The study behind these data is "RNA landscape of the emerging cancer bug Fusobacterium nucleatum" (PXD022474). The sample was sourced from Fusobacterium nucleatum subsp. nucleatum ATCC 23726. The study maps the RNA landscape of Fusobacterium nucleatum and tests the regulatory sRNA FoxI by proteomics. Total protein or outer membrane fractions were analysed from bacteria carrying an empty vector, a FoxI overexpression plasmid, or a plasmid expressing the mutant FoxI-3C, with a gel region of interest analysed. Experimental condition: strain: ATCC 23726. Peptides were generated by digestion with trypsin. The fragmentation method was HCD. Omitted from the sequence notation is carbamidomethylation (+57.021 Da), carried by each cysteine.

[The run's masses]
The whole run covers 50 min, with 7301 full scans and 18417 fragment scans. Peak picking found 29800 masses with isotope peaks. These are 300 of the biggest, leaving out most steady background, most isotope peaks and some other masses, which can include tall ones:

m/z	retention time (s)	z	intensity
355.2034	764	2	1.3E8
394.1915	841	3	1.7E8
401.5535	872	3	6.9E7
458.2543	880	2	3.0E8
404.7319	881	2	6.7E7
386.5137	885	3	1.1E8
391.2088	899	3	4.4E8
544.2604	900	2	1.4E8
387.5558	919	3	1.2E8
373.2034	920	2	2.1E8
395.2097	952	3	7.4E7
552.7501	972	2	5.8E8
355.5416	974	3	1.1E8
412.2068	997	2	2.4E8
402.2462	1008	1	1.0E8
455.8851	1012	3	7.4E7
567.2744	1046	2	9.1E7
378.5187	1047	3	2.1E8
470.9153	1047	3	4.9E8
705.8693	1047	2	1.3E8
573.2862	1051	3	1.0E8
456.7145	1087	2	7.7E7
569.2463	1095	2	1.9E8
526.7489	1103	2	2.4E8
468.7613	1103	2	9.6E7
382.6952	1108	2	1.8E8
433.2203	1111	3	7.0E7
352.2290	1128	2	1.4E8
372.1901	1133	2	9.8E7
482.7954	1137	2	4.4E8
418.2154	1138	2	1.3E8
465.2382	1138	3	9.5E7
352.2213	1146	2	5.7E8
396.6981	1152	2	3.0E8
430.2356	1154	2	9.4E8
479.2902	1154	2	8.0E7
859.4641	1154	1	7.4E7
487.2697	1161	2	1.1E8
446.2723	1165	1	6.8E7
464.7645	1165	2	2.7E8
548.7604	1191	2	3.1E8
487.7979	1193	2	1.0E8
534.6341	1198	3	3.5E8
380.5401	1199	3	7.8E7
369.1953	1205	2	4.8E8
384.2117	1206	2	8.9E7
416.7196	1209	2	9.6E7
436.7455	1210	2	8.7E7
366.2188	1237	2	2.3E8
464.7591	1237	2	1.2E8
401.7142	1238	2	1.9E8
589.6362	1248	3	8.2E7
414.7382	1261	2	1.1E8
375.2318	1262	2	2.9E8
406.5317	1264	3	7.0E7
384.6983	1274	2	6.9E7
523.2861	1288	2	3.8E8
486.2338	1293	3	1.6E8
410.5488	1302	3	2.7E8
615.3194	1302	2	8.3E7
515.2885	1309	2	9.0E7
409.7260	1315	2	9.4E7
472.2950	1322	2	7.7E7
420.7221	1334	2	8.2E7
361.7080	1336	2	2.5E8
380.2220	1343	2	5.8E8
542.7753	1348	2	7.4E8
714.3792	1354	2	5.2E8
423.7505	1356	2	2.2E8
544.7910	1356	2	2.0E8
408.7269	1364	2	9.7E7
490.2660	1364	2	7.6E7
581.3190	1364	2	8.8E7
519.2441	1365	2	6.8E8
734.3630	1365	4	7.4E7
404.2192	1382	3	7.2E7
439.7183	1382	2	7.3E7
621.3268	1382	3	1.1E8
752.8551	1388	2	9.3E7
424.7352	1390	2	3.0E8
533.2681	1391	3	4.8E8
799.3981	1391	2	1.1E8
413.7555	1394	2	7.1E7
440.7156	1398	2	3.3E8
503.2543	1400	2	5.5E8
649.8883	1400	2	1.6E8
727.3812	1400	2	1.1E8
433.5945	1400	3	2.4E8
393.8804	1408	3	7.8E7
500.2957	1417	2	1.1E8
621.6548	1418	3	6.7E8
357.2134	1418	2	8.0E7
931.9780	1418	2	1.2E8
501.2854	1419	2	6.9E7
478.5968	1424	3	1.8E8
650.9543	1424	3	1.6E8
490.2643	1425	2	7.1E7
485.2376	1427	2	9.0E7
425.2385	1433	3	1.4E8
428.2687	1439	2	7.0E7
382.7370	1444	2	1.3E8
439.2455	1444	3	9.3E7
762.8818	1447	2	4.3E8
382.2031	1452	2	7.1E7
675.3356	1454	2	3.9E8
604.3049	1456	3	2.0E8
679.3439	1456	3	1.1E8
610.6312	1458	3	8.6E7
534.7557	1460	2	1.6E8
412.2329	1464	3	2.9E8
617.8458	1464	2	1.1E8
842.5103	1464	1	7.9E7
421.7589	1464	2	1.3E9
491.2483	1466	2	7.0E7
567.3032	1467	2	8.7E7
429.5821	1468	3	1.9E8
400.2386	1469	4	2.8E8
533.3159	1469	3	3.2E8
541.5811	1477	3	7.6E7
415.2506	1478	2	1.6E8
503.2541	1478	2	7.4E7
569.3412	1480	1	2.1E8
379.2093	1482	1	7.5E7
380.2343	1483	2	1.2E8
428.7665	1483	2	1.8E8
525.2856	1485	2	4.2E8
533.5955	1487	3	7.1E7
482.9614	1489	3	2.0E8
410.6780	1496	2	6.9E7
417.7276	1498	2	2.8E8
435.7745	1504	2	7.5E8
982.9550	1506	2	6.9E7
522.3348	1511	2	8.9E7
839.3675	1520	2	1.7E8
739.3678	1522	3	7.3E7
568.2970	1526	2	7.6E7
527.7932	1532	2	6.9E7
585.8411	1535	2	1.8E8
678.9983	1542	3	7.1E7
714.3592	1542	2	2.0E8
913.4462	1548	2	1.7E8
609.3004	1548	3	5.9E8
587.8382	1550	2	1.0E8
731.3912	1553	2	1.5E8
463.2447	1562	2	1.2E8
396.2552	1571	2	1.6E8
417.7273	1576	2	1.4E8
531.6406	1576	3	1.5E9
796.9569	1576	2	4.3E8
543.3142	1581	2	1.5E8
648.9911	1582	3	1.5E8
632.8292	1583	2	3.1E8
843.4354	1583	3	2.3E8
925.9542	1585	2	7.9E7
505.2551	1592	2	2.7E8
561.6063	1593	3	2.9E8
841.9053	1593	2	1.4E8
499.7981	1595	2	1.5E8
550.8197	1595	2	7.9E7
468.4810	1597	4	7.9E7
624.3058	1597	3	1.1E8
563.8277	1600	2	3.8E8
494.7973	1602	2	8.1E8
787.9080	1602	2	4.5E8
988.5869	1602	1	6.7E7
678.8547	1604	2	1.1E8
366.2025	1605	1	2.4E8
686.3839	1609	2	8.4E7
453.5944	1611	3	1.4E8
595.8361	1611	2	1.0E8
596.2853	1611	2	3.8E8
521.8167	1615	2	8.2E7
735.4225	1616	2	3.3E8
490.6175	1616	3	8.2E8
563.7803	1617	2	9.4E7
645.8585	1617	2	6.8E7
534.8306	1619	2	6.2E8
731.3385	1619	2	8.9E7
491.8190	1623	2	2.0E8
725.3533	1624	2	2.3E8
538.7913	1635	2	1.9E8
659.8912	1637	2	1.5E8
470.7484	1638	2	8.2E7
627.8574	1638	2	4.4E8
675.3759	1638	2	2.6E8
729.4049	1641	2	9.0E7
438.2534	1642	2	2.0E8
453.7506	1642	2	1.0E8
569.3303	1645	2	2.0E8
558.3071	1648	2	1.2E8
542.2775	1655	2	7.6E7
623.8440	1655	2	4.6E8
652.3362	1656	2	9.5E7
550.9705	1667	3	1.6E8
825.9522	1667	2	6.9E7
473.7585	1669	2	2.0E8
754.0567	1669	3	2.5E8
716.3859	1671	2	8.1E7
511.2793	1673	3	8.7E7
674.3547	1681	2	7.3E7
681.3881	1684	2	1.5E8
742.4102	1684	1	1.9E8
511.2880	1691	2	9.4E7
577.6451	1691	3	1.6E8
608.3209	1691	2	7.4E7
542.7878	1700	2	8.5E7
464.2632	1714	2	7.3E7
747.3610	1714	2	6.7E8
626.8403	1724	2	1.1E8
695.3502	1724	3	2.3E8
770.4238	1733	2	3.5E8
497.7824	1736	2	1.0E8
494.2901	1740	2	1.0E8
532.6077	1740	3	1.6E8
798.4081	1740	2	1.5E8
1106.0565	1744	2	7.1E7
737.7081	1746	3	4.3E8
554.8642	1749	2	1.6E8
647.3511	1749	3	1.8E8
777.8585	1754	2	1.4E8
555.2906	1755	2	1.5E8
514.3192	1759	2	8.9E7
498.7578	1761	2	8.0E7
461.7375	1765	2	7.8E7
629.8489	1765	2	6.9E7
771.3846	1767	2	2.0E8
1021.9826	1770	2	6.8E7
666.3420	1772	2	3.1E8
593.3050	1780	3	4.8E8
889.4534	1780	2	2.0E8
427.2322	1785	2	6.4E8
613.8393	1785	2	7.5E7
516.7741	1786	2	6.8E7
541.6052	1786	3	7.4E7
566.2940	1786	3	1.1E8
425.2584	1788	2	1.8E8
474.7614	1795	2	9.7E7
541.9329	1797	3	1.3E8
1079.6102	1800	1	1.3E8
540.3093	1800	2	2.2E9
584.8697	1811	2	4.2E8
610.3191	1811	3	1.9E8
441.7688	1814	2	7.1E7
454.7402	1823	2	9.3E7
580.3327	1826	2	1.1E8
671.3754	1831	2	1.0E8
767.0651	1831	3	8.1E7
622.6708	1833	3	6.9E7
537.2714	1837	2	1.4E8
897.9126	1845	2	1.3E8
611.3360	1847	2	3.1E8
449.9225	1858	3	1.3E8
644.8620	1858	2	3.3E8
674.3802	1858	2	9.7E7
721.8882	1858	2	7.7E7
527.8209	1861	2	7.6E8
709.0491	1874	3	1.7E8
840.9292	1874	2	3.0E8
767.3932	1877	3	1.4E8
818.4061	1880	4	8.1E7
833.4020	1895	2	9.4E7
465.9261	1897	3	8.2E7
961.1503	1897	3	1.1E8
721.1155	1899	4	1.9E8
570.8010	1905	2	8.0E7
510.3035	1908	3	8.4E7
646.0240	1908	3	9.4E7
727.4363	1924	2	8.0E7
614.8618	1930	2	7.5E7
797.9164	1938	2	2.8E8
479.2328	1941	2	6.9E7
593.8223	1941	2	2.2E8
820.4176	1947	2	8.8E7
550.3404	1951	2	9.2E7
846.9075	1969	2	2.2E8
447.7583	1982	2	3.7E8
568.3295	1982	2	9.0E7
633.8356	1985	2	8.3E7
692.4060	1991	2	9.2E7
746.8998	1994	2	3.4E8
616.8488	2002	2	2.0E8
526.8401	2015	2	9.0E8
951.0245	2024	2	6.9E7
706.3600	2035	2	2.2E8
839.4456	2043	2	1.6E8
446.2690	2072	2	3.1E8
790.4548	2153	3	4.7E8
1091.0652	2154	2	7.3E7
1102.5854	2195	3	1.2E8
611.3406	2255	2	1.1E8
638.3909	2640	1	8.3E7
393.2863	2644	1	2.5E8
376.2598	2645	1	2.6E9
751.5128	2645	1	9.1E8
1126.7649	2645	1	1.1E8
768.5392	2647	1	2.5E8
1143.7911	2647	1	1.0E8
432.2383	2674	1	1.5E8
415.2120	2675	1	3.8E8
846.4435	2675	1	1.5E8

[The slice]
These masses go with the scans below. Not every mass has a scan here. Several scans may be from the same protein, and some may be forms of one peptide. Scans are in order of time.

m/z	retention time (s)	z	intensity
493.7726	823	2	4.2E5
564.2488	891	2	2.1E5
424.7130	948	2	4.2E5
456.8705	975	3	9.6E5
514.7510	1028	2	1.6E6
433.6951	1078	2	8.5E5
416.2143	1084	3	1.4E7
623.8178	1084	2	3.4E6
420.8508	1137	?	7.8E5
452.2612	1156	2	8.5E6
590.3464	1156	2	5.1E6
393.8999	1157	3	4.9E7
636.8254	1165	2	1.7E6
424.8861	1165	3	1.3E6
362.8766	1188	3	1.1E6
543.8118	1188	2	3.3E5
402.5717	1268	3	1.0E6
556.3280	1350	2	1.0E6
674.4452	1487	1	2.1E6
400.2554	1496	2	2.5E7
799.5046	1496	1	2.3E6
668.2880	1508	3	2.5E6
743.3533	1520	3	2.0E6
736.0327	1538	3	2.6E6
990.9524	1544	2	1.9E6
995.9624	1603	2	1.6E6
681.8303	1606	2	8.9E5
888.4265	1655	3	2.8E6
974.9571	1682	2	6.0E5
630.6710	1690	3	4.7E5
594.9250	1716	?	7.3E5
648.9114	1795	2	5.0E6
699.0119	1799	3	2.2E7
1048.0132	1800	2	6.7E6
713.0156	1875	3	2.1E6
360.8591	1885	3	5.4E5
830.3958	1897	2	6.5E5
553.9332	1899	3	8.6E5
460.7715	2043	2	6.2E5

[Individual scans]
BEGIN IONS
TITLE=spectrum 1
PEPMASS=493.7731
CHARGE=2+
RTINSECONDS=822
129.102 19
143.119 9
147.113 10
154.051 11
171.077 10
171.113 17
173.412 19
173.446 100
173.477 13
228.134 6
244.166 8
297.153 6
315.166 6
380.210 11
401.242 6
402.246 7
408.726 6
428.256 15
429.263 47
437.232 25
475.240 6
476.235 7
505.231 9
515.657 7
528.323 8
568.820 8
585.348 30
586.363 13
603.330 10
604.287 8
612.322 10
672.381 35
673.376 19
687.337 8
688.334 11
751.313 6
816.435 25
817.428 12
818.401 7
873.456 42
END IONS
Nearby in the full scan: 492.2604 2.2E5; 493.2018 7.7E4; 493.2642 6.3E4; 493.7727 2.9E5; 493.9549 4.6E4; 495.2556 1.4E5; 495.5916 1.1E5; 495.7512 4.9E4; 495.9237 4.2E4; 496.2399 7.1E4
Proposed peptide: LGGSSGGARPK (almost certain, 99%)
Explained peaks:
129.10 → y1-H2O
143.12 → a2
147.11 → y1
171.11 → b2
228.13 → b3
244.17 → y2
297.15 → b4-H2O
315.17 → b4
380.21 → y8^2+
408.73 → y9^2+
437.23 → y10^2+
528.32 → y5
585.35 → y6
672.38 → y7
816.44 → y9
873.46 → y10

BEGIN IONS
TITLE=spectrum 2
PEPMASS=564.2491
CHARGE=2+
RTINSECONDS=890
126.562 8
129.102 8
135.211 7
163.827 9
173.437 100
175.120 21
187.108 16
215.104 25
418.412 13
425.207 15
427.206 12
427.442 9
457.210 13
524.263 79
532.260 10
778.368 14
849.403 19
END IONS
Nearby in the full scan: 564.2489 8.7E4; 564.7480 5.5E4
Proposed peptide: VDAGNM[Oxidation]PHDR (almost certain, 99%)
Explained peaks:
175.12 → y1
187.11 → a2
215.10 → b2
427.21 → y3
457.21 → b5
524.26 → y4
778.37 → y7-CH4SO
849.40 → y8-CH4SO

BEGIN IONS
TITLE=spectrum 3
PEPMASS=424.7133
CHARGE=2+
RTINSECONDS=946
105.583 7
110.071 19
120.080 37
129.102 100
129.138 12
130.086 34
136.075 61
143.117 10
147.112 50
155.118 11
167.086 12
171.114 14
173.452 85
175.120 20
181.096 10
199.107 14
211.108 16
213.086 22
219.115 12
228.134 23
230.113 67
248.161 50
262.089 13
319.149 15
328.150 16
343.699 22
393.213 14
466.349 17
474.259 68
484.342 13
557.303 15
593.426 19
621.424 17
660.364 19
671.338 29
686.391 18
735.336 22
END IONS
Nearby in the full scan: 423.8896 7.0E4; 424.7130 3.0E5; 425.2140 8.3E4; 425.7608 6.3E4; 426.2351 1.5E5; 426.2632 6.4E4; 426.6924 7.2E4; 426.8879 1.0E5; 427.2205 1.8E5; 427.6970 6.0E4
Proposed peptide: INM[Oxidation]PETK (highly likely, 90%)
Explained peaks:
129.10 → y1-H2O
130.09 → y1-NH3
147.11 → y1
211.11 → b2-NH3
228.13 → b2
248.16 → y2
328.15 → internal PET
474.26 → y4
671.34 → y6-CH4SO
735.34 → y6

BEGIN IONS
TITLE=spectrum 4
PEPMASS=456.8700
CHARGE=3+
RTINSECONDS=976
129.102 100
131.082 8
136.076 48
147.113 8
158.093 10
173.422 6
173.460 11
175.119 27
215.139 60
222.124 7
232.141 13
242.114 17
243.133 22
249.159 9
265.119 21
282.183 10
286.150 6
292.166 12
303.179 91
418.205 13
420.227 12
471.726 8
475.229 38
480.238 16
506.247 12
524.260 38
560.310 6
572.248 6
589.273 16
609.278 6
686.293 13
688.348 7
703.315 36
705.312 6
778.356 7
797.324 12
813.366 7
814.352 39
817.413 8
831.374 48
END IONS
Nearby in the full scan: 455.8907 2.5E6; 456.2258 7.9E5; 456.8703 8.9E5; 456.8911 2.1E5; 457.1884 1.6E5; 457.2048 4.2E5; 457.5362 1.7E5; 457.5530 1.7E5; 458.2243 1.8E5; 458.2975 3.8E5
Proposed peptide: unknown
Part of the spectrum fits: LEYKQNNGDAGR [z=3] - y1 175.12, y2 232.14, b2 243.13, y3 303.18, y4 418.21, y5 475.23, y6 589.27, y7 703.32, y8 831.37

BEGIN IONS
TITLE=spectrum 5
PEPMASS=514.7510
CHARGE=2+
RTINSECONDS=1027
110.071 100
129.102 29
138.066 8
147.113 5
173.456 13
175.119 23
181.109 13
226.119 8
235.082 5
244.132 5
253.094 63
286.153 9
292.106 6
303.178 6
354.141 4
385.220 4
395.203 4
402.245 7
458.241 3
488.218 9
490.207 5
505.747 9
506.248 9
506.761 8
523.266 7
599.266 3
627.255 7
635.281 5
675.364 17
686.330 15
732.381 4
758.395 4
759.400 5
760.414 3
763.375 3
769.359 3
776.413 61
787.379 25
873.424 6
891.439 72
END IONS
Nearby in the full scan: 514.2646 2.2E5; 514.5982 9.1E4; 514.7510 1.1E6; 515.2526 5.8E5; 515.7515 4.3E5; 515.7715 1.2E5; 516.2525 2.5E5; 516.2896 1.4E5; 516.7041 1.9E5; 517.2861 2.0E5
Proposed peptide: HDTCIVQR (almost certain, 99%)
Explained peaks:
110.07 → imm H
175.12 → y1
235.08 → b2-H2O
253.09 → b2
286.15 → y2-NH3
303.18 → y2
354.14 → b3
385.22 → y3-NH3
402.25 → y3
505.75 → precursor-H2O^2+
506.25 → precursor-H2O^2+ M+1
627.26 → b5
675.36 → y5
758.40 → y6-H2O
776.41 → y6
873.42 → y7-H2O
891.44 → y7

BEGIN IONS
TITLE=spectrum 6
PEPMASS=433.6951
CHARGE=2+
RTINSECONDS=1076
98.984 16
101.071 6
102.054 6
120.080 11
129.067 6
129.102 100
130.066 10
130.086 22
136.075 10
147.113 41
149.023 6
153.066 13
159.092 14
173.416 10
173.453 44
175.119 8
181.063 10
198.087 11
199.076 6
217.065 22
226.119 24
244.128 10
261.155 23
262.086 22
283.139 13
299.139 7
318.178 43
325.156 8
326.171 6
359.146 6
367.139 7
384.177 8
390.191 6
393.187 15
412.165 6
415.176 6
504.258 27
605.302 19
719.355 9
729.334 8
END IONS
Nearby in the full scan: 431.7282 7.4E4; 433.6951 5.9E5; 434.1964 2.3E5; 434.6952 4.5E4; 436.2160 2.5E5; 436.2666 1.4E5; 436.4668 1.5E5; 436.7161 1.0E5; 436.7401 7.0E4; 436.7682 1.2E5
Proposed peptide: M[Oxidation]NTWGNK (almost certain, 99%)
Explained peaks:
129.10 → y1-H2O
130.09 → y1-NH3
147.11 → y1
159.09 → imm W
198.09 → b2-CH4SO
244.13 → y2-NH3
261.16 → y2
262.09 → b2
318.18 → y3
504.26 → y4
605.30 → y5
719.36 → y6

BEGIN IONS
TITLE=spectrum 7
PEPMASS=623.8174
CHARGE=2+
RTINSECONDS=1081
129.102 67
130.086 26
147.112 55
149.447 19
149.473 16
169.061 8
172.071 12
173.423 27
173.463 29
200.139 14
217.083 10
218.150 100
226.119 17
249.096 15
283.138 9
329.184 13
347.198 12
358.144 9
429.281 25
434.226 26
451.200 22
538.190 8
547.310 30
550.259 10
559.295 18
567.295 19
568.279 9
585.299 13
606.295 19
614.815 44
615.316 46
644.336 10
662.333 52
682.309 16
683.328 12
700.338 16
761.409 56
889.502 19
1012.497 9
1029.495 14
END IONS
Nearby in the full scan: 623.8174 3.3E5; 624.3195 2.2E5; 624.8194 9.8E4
Proposed peptide: EGGNKVDISEAK (almost certain, 99%)
Explained peaks:
129.10 → y1-H2O
130.09 → y1-NH3
147.11 → y1
169.06 → b2-H2O
172.07 → internal GN
200.14 → y2-H2O
217.08 → internal SE
218.15 → y2
329.18 → y3-H2O
347.20 → y3
434.23 → y4
547.31 → y5
559.30 → y11^2+
567.30 → b6-H2O
568.28 → b6-NH3
585.30 → b6
614.82 → precursor-H2O^2+
615.32 → precursor-H2O^2+ M+1
644.34 → y6-H2O
662.33 → y6
682.31 → b7-H2O
700.34 → b7
761.41 → y7
889.50 → y8
1029.50 → b10

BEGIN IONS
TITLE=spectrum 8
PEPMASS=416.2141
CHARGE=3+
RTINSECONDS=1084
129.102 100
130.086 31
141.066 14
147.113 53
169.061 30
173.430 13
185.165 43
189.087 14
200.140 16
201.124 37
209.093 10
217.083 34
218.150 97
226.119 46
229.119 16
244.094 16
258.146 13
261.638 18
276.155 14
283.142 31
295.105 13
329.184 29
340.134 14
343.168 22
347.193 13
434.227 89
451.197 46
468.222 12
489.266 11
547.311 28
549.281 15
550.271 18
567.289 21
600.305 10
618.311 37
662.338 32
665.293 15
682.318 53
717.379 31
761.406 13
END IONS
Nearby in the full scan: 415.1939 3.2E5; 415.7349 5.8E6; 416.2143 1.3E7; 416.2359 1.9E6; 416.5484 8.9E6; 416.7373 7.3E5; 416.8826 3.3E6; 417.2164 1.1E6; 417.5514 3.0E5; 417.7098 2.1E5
Same neutral mass as scan 7, in a different charge state and at about the same time. Shared peaks include that scan's y1, y2, y3, y4, y5, y6 and y7.
Proposed peptide: EGGNKVDISEAK (almost certain, 99%)
Explained peaks:
129.10 → y1-H2O
130.09 → y1-NH3
147.11 → y1
169.06 → b2-H2O
189.09 → internal SE-CO
200.14 → y2-H2O
201.12 → y2-NH3
217.08 → internal SE
218.15 → y2
229.12 → internal DI
244.09 → b3
329.18 → y3-H2O
347.19 → y3
434.23 → y4
468.22 → b5-H2O
547.31 → y5
567.29 → b6-H2O
662.34 → y6
682.32 → b7-H2O
761.41 → y7

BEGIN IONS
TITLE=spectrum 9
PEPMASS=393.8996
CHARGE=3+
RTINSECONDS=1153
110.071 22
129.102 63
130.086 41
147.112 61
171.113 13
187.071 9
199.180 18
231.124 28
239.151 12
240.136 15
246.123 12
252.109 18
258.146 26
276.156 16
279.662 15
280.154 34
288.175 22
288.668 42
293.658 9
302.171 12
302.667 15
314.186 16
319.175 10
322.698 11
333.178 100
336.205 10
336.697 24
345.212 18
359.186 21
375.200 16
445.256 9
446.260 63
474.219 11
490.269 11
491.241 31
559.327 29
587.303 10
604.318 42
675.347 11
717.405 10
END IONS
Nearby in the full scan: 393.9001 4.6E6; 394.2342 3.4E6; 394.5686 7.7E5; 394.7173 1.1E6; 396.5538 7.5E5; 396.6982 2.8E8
Proposed peptide: QKHNLLIGEK (highly likely, 90%)
Explained peaks:
110.07 → imm H
129.10 → y1-H2O
130.09 → y1-NH3
147.11 → y1
171.11 → internal IG
187.07 → internal GE
239.15 → b2-H2O
240.14 → b2-NH3
246.12 → b4-NH3^2+
252.11 → internal HN
258.15 → y2-H2O
276.16 → y2
302.17 → b5-H2O^2+
302.67 → b5-NH3^2+
333.18 → y3
446.26 → y4
491.24 → b4-NH3
604.32 → b5-NH3
717.41 → b6-NH3

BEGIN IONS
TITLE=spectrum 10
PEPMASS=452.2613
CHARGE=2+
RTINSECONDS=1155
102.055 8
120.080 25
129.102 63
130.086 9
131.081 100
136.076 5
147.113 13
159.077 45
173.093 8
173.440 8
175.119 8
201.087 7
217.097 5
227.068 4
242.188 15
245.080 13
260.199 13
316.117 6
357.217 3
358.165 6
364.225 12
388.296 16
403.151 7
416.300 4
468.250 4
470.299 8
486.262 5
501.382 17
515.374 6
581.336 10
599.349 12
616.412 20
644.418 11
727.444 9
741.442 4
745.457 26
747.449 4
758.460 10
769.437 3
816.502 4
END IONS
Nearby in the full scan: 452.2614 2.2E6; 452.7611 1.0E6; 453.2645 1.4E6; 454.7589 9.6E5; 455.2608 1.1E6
Proposed peptide: SAEDIKIK (almost certain, 99%)
Explained peaks:
102.06 → imm E
129.10 → y1-H2O
130.09 → y1-NH3
131.08 → a2
147.11 → y1
159.08 → b2
173.09 → internal AE-CO
201.09 → internal AE
227.07 → internal ED-H2O
242.19 → y2-H2O
245.08 → internal ED
260.20 → y2
316.12 → internal AED
357.22 → internal DIK
358.17 → internal EDI
364.23 → y6-H2O^2+
388.30 → y3
403.15 → b4
470.30 → internal DIKI
486.26 → internal EDIK
501.38 → y4
616.41 → y5
727.44 → y6-H2O
745.46 → y6
816.50 → y7

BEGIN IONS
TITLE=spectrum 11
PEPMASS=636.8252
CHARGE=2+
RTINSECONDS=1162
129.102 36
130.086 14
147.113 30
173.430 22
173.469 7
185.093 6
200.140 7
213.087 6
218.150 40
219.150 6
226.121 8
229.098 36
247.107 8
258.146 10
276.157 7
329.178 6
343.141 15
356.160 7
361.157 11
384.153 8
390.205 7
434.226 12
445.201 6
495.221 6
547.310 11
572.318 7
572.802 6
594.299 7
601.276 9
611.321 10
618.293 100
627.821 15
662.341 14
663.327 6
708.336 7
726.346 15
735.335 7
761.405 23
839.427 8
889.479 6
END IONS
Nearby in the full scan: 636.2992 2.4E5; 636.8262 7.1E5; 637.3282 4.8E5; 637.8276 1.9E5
Against scan 8, this peptide measures about 26.02 Da heavier. The peaks in common include that scan's y1, y2, y4, y5, y6 and y7.
Proposed peptide: [Delta:H(2)C(2)]-EGGNKVDISEAK (highly likely, 90%)
Explained peaks:
129.10 → y1-H2O
130.09 → y1-NH3
147.11 → y1
185.09 → a2
200.14 → y2-H2O
213.09 → b2
218.15 → y2
329.18 → y3-H2O
356.16 → a4
384.15 → b4
434.23 → y4
495.22 → b5-NH3
547.31 → y5
611.32 → b6
627.82 → precursor-H2O^2+
662.34 → y6
708.34 → b7-H2O
726.35 → b7
761.41 → y7
839.43 → b8

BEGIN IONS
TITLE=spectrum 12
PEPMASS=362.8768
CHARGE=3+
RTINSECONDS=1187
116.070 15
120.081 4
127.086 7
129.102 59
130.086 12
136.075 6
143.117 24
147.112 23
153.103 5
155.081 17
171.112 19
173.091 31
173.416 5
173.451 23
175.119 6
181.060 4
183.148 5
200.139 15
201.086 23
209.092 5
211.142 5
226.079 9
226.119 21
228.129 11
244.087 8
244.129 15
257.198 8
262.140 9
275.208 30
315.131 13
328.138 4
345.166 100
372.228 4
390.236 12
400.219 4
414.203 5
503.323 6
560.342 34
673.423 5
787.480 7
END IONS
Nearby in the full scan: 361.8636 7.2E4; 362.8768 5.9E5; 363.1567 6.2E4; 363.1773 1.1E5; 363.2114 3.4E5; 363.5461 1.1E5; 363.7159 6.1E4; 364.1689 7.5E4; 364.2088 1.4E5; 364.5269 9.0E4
Proposed peptide: VAENIGLDKK (almost certain, 99%)
Explained peaks:
129.10 → y1-H2O
130.09 → y1-NH3
143.12 → a2
147.11 → y1
153.10 → b2-H2O
171.11 → b2
257.20 → y2-H2O
275.21 → y2
315.13 → internal AEN
372.23 → y3-H2O
390.24 → y3
414.20 → b4
503.32 → y4
560.34 → y5
673.42 → y6
787.48 → y7

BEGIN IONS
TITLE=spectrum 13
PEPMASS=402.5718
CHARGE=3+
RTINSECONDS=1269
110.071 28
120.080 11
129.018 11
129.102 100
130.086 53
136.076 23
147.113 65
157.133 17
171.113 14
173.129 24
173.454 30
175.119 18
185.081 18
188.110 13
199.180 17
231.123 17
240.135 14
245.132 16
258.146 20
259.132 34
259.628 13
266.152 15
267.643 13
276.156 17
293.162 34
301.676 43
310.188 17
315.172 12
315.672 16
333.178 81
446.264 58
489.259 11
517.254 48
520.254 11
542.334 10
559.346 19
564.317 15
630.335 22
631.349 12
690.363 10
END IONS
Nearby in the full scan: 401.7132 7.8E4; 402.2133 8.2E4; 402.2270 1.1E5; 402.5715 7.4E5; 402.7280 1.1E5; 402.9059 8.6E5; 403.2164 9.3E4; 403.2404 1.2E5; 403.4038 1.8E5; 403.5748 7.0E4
Proposed peptide: [Delta:H(2)C(2)]-QKHNLLIGEK (less likely, 35%)
Explained peaks:
110.07 → imm H
129.10 → y1-H2O
130.09 → y1-NH3
147.11 → y1
171.11 → internal IG
258.15 → y2-H2O
259.13 → y2-NH3
266.15 → b2-NH3
267.64 → b4^2+
276.16 → y2
315.67 → b5-NH3^2+
333.18 → y3
446.26 → y4
517.25 → b4-NH3
559.35 → y5
630.34 → b5-NH3

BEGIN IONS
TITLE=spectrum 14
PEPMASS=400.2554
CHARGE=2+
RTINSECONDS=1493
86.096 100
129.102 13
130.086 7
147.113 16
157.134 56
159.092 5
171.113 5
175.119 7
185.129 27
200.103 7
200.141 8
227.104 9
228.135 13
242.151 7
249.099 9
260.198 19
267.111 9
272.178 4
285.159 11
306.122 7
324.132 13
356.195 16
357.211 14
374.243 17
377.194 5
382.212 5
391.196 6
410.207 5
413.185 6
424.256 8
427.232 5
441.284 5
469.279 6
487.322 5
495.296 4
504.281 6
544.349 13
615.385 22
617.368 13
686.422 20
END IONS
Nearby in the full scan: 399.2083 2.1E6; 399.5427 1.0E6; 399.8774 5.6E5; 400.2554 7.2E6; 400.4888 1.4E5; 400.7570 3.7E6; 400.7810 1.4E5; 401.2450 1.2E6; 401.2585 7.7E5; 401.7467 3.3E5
Proposed peptide: IAAGLNLK (almost certain, 99%)
Explained peaks:
86.10 → imm L/I
129.10 → y1-H2O
130.09 → y1-NH3
147.11 → y1
157.13 → a2
171.11 → internal GL
185.13 → b2
200.10 → internal AAG
200.14 → internal LN-CO
228.14 → internal LN
242.15 → internal AGL
260.20 → y2
285.16 → internal GLN
356.20 → internal AGLN
357.21 → y3-NH3
374.24 → y3
487.32 → y4
544.35 → y5
615.39 → y6
686.42 → y7

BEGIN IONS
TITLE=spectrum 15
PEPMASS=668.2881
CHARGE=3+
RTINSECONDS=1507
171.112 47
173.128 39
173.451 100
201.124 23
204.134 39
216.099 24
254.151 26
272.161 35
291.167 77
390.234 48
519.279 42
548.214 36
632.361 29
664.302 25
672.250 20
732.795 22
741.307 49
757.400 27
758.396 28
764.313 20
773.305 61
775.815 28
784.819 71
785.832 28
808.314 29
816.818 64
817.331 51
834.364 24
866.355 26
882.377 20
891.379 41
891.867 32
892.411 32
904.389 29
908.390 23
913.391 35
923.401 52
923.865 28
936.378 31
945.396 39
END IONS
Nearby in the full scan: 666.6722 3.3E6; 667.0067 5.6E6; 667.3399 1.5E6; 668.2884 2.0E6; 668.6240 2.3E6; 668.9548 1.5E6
Proposed peptide: IGTVSPEEEDM[Oxidation]EIEVSGK + a calcium ion in place of two protons (+37.947 Da) (site open) (highly likely, 90%)
Explained peaks:
171.11 → b2
204.13 → y2
254.15 → b3-H2O
272.16 → b3
291.17 → y3
390.23 → y4
519.28 → y5
632.36 → y6
741.31 → y13-CH4SO^2+
773.31 → y13^2+
784.82 → y14-CH4SO^2+
808.31 → y14-NH3^2+
816.82 → y14^2+
866.36 → y15^2+
913.39 → y17-CH4SO^2+
936.38 → y17-H2O^2+
945.40 → y17^2+

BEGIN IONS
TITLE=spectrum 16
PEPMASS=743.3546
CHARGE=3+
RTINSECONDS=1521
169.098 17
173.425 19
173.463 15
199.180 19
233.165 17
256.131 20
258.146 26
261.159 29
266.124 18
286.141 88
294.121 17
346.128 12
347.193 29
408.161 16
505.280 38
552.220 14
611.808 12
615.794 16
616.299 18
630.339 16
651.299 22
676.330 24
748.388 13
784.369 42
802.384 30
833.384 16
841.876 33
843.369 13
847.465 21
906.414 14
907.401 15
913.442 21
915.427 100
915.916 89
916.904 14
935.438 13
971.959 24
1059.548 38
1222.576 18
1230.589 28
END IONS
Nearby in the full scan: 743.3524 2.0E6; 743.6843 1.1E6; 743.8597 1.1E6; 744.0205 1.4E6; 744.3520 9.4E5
Proposed peptide: unassigned

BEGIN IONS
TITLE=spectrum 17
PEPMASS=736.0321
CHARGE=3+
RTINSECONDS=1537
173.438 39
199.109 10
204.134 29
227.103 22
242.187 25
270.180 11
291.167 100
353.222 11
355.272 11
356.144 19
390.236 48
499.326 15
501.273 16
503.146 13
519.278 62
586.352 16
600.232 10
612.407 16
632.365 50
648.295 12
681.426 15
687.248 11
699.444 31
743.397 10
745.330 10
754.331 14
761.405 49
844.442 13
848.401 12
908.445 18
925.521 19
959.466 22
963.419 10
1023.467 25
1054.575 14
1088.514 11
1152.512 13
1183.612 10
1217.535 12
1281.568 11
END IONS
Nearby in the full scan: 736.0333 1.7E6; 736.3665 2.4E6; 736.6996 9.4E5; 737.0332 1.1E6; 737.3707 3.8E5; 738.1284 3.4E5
Against scan 15, the neutral mass is about 203.23 Da heavier. Shared peaks include that scan's y2, y3, y4, y5 and y6.
Proposed peptide: IKIGTVSPEEEDM[Oxidation]EIEVSGK (almost certain, 99%)
Explained peaks:
199.11 → internal PE-CO
204.13 → y2
227.10 → internal PE
242.19 → b2
291.17 → y3
355.27 → b3
356.14 → internal PEE
390.24 → y4
501.27 → y5-H2O
519.28 → y5
612.41 → b6
632.37 → y6
681.43 → b7-H2O
699.44 → b7
743.40 → y7-H2O
745.33 → y13-H2O^2+
754.33 → y13^2+
761.41 → y7
844.44 → y8-CH4SO
908.45 → y8
959.47 → y9-CH4SO
1023.47 → y9
1054.58 → b10
1088.51 → y10-CH4SO
1152.51 → y10
1183.61 → b11
1281.57 → y11

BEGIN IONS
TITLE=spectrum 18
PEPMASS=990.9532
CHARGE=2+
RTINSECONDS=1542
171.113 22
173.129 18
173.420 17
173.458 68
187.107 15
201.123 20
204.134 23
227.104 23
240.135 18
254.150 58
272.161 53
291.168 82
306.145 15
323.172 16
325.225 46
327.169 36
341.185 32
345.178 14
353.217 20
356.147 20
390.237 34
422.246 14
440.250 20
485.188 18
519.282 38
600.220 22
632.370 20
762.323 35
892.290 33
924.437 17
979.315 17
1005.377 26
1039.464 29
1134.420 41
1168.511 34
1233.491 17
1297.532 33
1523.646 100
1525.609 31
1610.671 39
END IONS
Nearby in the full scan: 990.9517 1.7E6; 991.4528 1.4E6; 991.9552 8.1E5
Relative to scan 15, this peptide measures about 21.95 Da lighter. The peaks in common include scan 15's b2, b3, y2, y3, y4, y5 and y6. Moved by the same mass, divided by the ion's charge: that scan's y13^2+ to 762.32.
Proposed peptide: IGTVSPEEEDM[Dioxidation]EIEVSGK (highly likely, 90%)
Explained peaks:
171.11 → b2
173.13 → internal TV-CO
187.11 → y2-NH3
201.12 → internal TV
204.13 → y2
227.10 → internal PE
254.15 → b3-H2O
272.16 → b3
291.17 → y3
345.18 → internal GTVS
353.22 → b4-H2O
356.15 → internal PEE
390.24 → y4
440.25 → b5-H2O
485.19 → internal PEEE
519.28 → y5
600.22 → internal PEEED
632.37 → y6
762.32 → y13^2+
924.44 → y8
1039.46 → y9
1168.51 → y10
1297.53 → y11
1523.65 → y13
1610.67 → y14

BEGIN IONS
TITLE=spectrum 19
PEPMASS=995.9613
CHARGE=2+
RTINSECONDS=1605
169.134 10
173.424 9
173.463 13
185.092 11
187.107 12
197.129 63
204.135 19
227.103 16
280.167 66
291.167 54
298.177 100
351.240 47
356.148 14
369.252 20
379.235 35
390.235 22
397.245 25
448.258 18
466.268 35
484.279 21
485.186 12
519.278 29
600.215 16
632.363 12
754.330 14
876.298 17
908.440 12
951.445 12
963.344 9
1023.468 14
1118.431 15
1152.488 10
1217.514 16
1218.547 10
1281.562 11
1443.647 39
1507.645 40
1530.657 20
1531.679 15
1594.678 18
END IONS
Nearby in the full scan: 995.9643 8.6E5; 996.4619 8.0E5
Against scan 15, the neutral mass is about 11.93 Da lighter. Shared peaks include that scan's y2, y3, y4, y5 and y6.
Proposed peptide: [Delta:H(2)C(2)]-IGTVSPEEEDM[Oxidation]EIEVSGK (highly likely, 85%)
Explained peaks:
169.13 → a2
185.09 → internal SP
187.11 → y2-NH3
197.13 → b2
204.14 → y2
227.10 → internal PE
280.17 → b3-H2O
291.17 → y3
298.18 → b3
356.15 → internal PEE
369.25 → a4
379.24 → b4-H2O
390.24 → y4
397.25 → b4
466.27 → b5-H2O
484.28 → b5
485.19 → internal PEEE
519.28 → y5
600.22 → internal PEEED
632.36 → y6
754.33 → y13^2+
908.44 → y8
1023.47 → y9
1281.56 → y11
1443.65 → y13-CH4SO
1507.65 → y13
1594.68 → y14

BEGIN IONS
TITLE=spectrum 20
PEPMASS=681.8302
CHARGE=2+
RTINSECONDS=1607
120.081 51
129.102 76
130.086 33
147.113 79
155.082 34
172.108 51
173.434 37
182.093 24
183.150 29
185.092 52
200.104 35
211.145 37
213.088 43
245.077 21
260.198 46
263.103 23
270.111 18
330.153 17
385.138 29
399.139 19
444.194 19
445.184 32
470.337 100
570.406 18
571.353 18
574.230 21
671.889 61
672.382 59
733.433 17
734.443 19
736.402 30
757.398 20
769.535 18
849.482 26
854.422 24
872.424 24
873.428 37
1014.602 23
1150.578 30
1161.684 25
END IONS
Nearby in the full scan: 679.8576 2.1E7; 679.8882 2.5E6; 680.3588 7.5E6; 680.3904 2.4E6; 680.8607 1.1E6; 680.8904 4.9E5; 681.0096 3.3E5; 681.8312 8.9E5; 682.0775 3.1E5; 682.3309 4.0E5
Proposed peptide: [Delta:H(2)C(2)]-DAGDELADFAGKK (more likely than not, 65%)
Explained peaks:
120.08 → imm F
129.10 → y1-H2O
130.09 → y1-NH3
147.11 → y1
185.09 → a2
213.09 → b2
270.11 → b3
385.14 → b4
736.40 → y7
849.48 → y8
1150.58 → y11

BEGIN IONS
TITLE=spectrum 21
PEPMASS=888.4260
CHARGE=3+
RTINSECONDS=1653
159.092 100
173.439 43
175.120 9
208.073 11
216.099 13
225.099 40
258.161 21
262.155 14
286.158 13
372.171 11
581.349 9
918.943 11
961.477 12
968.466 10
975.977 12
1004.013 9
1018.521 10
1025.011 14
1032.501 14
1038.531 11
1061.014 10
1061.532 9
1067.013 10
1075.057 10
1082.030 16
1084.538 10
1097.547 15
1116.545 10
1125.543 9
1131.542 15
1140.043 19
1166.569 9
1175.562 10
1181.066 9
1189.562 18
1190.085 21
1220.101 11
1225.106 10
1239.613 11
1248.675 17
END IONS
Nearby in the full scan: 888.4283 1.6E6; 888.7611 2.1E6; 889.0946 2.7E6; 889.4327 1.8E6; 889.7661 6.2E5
Proposed peptide: no peptide assigned

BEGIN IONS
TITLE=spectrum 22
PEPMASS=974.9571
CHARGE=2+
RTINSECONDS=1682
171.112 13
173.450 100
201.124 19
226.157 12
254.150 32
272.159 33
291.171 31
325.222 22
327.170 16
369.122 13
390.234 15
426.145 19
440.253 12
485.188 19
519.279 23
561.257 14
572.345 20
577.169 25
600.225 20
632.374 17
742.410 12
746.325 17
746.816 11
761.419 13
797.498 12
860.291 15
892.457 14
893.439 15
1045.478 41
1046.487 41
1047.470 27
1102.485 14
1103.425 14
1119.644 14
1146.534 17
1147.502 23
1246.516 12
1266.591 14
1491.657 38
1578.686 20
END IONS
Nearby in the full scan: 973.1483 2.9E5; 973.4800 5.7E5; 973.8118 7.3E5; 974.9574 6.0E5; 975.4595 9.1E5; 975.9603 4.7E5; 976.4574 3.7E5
Against scan 18, the neutral mass is about 31.99 Da lighter. Shared peaks include that scan's b2, b3, y3, y4 and y5. Moved by the same mass, divided by the ion's charge: that scan's y8 to 892.46, y13 to 1491.66, y13^2+ to 746.33, y14 to 1578.69.
Proposed peptide: IGTVSPEEEDMEIEVSGK (almost certain, 99%)
Explained peaks:
171.11 → b2
254.15 → b3-H2O
272.16 → b3
291.17 → y3
390.23 → y4
440.25 → b5-H2O
485.19 → internal PEEE
519.28 → y5
746.33 → y13^2+
761.42 → y7
892.46 → y8
1491.66 → y13
1578.69 → y14

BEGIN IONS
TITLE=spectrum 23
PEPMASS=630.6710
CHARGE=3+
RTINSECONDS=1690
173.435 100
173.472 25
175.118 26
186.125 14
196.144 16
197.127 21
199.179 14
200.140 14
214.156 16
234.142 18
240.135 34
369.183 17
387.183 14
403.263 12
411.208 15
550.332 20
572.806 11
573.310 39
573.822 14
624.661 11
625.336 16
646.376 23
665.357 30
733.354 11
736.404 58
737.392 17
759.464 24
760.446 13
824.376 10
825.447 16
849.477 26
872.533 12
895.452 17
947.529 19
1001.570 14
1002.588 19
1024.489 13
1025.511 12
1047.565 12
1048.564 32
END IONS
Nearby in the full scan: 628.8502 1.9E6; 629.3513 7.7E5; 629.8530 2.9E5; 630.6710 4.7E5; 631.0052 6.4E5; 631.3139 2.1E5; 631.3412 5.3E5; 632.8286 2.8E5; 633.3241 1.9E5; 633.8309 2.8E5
Proposed peptide: QIALKDAGDELADFAGKK (highly likely, 90%)
Explained peaks:
214.16 → a2
403.26 → y4
550.33 → y5
624.66 → precursor-H2O^3+
665.36 → y6
849.48 → y8
895.45 → b9-NH3
1024.49 → b10-NH3

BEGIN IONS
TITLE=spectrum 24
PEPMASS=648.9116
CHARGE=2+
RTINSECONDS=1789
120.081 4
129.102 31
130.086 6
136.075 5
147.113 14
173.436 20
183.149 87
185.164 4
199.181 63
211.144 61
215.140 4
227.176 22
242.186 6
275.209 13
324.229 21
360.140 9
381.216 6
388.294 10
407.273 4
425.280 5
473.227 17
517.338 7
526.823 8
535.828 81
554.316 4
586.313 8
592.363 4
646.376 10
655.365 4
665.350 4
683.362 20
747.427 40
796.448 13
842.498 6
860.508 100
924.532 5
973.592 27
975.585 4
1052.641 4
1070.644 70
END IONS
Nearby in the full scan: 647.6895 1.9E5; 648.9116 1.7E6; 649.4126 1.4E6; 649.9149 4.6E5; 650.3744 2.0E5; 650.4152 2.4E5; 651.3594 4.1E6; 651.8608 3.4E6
Proposed peptide: ILPILTEEIKK (almost certain, 99%)
Explained peaks:
129.10 → y1-H2O
130.09 → y1-NH3
147.11 → y1
183.15 → internal LP-CO
199.18 → a2
211.14 → internal LP
215.14 → internal LT
227.18 → b2
242.19 → internal IK
275.21 → y2
324.23 → b3
360.14 → internal TEE
388.29 → y3
425.28 → internal PILT
473.23 → internal LTEE
517.34 → y4
526.82 → y9-H2O^2+
535.83 → y9^2+
554.32 → internal PILTE
592.36 → y10^2+
646.38 → y5
683.36 → internal PILTEE
747.43 → y6
842.50 → y7-H2O
860.51 → y7
973.59 → y8
1052.64 → y9-H2O
1070.64 → y9

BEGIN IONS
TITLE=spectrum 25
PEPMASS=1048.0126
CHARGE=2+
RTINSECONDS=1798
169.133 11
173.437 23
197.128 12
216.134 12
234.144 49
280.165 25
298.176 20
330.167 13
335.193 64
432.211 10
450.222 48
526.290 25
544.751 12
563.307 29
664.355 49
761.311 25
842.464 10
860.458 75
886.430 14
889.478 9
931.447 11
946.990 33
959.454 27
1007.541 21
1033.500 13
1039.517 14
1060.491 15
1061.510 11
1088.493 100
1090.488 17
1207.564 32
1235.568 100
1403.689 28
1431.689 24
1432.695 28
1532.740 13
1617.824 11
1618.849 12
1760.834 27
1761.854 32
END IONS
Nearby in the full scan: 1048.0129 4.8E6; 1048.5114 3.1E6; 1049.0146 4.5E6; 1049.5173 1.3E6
Proposed peptide: SDDRTGEVVEFPVTLDTSK (almost certain, 99%)
Explained peaks:
197.13 → internal PV
216.13 → y2-H2O
234.14 → y2
280.17 → internal PVT-H2O
298.18 → internal PVT
330.17 → internal TLD
335.19 → y3
432.21 → y4-H2O
450.22 → y4
526.29 → internal PVTLD
544.75 → b10^2+
563.31 → y5
664.36 → y6
761.31 → b7
842.46 → y8-H2O
860.46 → y8
889.48 → y16^2+
931.45 → b17^2+
946.99 → y17^2+
959.45 → b9
1007.54 → y9
1039.52 → precursor-NH3^2+
1060.49 → a10
1088.49 → b10
1207.56 → a11
1235.57 → b11
1403.69 → a13
1431.69 → b13
1432.70 → b13 M+1
1532.74 → b14
1760.83 → b16

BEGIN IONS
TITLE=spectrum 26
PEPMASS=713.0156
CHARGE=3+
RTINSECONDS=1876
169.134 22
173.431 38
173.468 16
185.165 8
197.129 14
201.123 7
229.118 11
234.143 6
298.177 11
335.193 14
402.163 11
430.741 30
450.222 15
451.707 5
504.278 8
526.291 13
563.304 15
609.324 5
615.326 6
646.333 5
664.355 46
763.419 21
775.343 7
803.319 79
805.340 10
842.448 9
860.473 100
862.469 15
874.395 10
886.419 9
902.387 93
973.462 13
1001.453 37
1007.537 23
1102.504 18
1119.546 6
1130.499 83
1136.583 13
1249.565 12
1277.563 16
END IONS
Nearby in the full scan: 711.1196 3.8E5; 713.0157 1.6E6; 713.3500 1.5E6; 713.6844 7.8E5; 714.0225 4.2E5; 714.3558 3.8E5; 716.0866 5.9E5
Against scan 25, this peptide measures about 42.01 Da heavier. Shared peaks include that scan's y2, y3, y4, y5, y6, y8 and y9. Moved by the same mass: that scan's b7 to 803.32, b9 to 1001.45, b10 to 1130.50, b11 to 1277.56.
Proposed peptide: [Acetyl]-SDDRTGEVVEFPVTLDTSK (more likely than not, 75%)
Explained peaks:
169.13 → internal PV-CO
197.13 → internal PV
201.12 → internal VT
229.12 → internal EV
234.14 → y2
298.18 → internal PVT
335.19 → y3
402.16 → b7^2+
430.74 → y8^2+
450.22 → y4
504.28 → y9^2+
526.29 → internal PVTLD
563.30 → y5
609.32 → y11-H2O^2+
646.33 → y6-H2O
664.36 → y6
763.42 → y7
803.32 → b7
860.47 → y8
874.40 → a8
902.39 → b8
973.46 → a9
1001.45 → b9
1007.54 → y9
1102.50 → a10
1119.55 → y10-NH3
1130.50 → b10
1136.58 → y10
1249.57 → a11
1277.56 → b11

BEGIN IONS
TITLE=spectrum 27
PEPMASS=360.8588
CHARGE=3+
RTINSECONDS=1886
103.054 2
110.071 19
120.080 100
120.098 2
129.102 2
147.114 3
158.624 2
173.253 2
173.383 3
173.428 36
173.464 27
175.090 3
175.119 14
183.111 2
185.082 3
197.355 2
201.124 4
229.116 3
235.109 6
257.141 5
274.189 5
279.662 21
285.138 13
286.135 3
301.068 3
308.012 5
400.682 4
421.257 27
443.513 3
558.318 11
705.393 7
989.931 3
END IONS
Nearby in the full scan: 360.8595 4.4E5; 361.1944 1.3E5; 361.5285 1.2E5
Proposed peptide: FLDFHFVR (almost certain, 99%)
Explained peaks:
110.07 → imm H
120.08 → imm F
175.12 → y1
257.14 → internal FH-CO
274.19 → y2
279.66 → y4^2+
285.14 → internal FH
421.26 → y3
558.32 → y4
705.39 → y5

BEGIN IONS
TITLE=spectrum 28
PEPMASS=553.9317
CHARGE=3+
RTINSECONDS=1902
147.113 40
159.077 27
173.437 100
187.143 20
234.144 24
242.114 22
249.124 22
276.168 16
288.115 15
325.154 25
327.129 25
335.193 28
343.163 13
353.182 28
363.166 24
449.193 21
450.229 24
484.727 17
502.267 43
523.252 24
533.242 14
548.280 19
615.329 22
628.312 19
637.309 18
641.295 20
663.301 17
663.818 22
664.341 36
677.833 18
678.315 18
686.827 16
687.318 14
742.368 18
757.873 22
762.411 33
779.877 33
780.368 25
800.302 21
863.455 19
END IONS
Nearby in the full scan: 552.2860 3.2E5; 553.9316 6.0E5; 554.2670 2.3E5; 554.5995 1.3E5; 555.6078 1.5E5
Relative to scan 25, the neutral mass is about 435.24 Da lighter. Recurring here: that scan's y2, y3 and y6.
Proposed peptide: TGEVVEFPVTLDTSK plus a calcium ion in place of two protons (+37.947 Da), site not determined (highly likely, 90%)
Explained peaks:
147.11 → y1
159.08 → b2
234.14 → y2
288.12 → b3
335.19 → y3
637.31 → y11^2+
664.34 → y6
677.83 → y12-H2O^2+
678.32 → y12-NH3^2+
686.83 → y12^2+
742.37 → y13-H2O^2+
779.88 → y14^2+
800.30 → b7

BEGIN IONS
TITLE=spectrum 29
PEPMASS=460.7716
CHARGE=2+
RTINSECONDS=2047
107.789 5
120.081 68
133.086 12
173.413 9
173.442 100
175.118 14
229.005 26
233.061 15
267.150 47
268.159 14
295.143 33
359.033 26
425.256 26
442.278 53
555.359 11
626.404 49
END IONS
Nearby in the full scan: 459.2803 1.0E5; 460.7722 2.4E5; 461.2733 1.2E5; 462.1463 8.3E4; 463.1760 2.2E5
Proposed peptide: FFAIPGLR (almost certain, 99%)
Explained peaks:
120.08 → imm F
175.12 → y1
267.15 → a2
295.14 → b2
442.28 → y4
555.36 → y5

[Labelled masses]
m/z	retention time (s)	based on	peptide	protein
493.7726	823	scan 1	LGGSSGGARPK	HipA domain protein (D5RDG5)
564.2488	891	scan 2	VDAGNM[Oxidation]PHDR	etfA
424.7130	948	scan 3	INM[Oxidation]PETK	HipA domain protein (D5RDG5)
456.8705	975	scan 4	not assigned	-
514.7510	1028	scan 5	HDTCIVQR	aroC
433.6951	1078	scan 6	M[Oxidation]NTWGNK	aroC
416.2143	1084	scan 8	EGGNKVDISEAK	etfA
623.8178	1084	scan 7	EGGNKVDISEAK	etfA
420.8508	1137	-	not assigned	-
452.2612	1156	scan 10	SAEDIKIK	ppx
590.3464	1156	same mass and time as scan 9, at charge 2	QKHNLLIGEK	ppx
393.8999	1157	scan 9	QKHNLLIGEK	ppx
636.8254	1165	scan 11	[Delta:H(2)C(2)]-EGGNKVDISEAK	etfA
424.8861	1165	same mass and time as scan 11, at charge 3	[Delta:H(2)C(2)]-EGGNKVDISEAK	etfA
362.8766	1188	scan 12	VAENIGLDKK	HipA domain protein (D5RDG5)
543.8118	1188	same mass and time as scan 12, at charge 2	VAENIGLDKK	HipA domain protein (D5RDG5)
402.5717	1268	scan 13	[Delta:H(2)C(2)]-QKHNLLIGEK (only a guess)	ppx, if the peptide is right
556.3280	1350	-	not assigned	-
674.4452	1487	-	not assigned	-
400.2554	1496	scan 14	IAAGLNLK	ppx
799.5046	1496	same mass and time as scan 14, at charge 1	IAAGLNLK	ppx
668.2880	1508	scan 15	IGTVSPEEEDM[Oxidation]EIEVSGK + a calcium ion in place of two protons (+37.947 Da) (site open)	ppx
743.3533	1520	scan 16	not assigned	-
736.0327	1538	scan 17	IKIGTVSPEEEDM[Oxidation]EIEVSGK	ppx
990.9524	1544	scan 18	IGTVSPEEEDM[Dioxidation]EIEVSGK	ppx
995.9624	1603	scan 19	[Delta:H(2)C(2)]-IGTVSPEEEDM[Oxidation]EIEVSGK	ppx
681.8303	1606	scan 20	[Delta:H(2)C(2)]-DAGDELADFAGKK (uncertain)	etfA, if the peptide is right
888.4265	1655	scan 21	not assigned	-
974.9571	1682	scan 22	IGTVSPEEEDMEIEVSGK	ppx
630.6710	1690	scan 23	QIALKDAGDELADFAGKK	etfA
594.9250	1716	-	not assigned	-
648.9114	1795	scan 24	ILPILTEEIKK	etfA
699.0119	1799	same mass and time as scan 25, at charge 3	SDDRTGEVVEFPVTLDTSK	etfA
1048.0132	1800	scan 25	SDDRTGEVVEFPVTLDTSK	etfA
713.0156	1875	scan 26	[Acetyl]-SDDRTGEVVEFPVTLDTSK (uncertain)	etfA, if the peptide is right
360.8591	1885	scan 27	FLDFHFVR	Aminotransferase, class I/II (D5RA15)
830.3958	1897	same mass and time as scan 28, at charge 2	TGEVVEFPVTLDTSK with a calcium ion in place of two protons (+37.947 Da); the site is not settled	etfA
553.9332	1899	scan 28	TGEVVEFPVTLDTSK with a calcium ion in place of two protons (+37.947 Da) (unlocalised)	etfA
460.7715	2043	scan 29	FFAIPGLR	Aminotransferase, class I/II (D5RA15)

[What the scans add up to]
- Scans 1, 3 and 12: 3 peptides of HipA domain protein (HMPREF0397_1250, D5RDG5). These scans cover residues 155-165, 204-210 and 347-356 of its 381 residues.
- Scans 2, 7, 8, 11, 23, 24, 25 and 28: 6 peptides of Electron transfer flavoprotein FAD-binding domain protein (etfA, D5RDU7). These scans cover residues 41-58, 230-248, 259-270, 306-315 and 376-386 of its 391 residues. Scans 20 and 26 may belong here too.
- Scans 5 and 6: 2 peptides of Chorismate synthase (aroC, D5REH4). These scans cover residues 1-7 and 332-339 of its 357 residues.
- Scans 9, 10, 14, 15, 17, 18, 19 and 22: 5 peptides of Cell shape-determining protein MreB (ppx, D5RDX3). These scans cover residues 208-243 and 311-318 of its 354 residues. Scan 13 may belong here too.
- Scans 27 and 29: 2 peptides of Aminotransferase, class I/II (HMPREF0397_0050, D5RA15). These scans cover residues 213-220 and 327-334 of its 357 residues.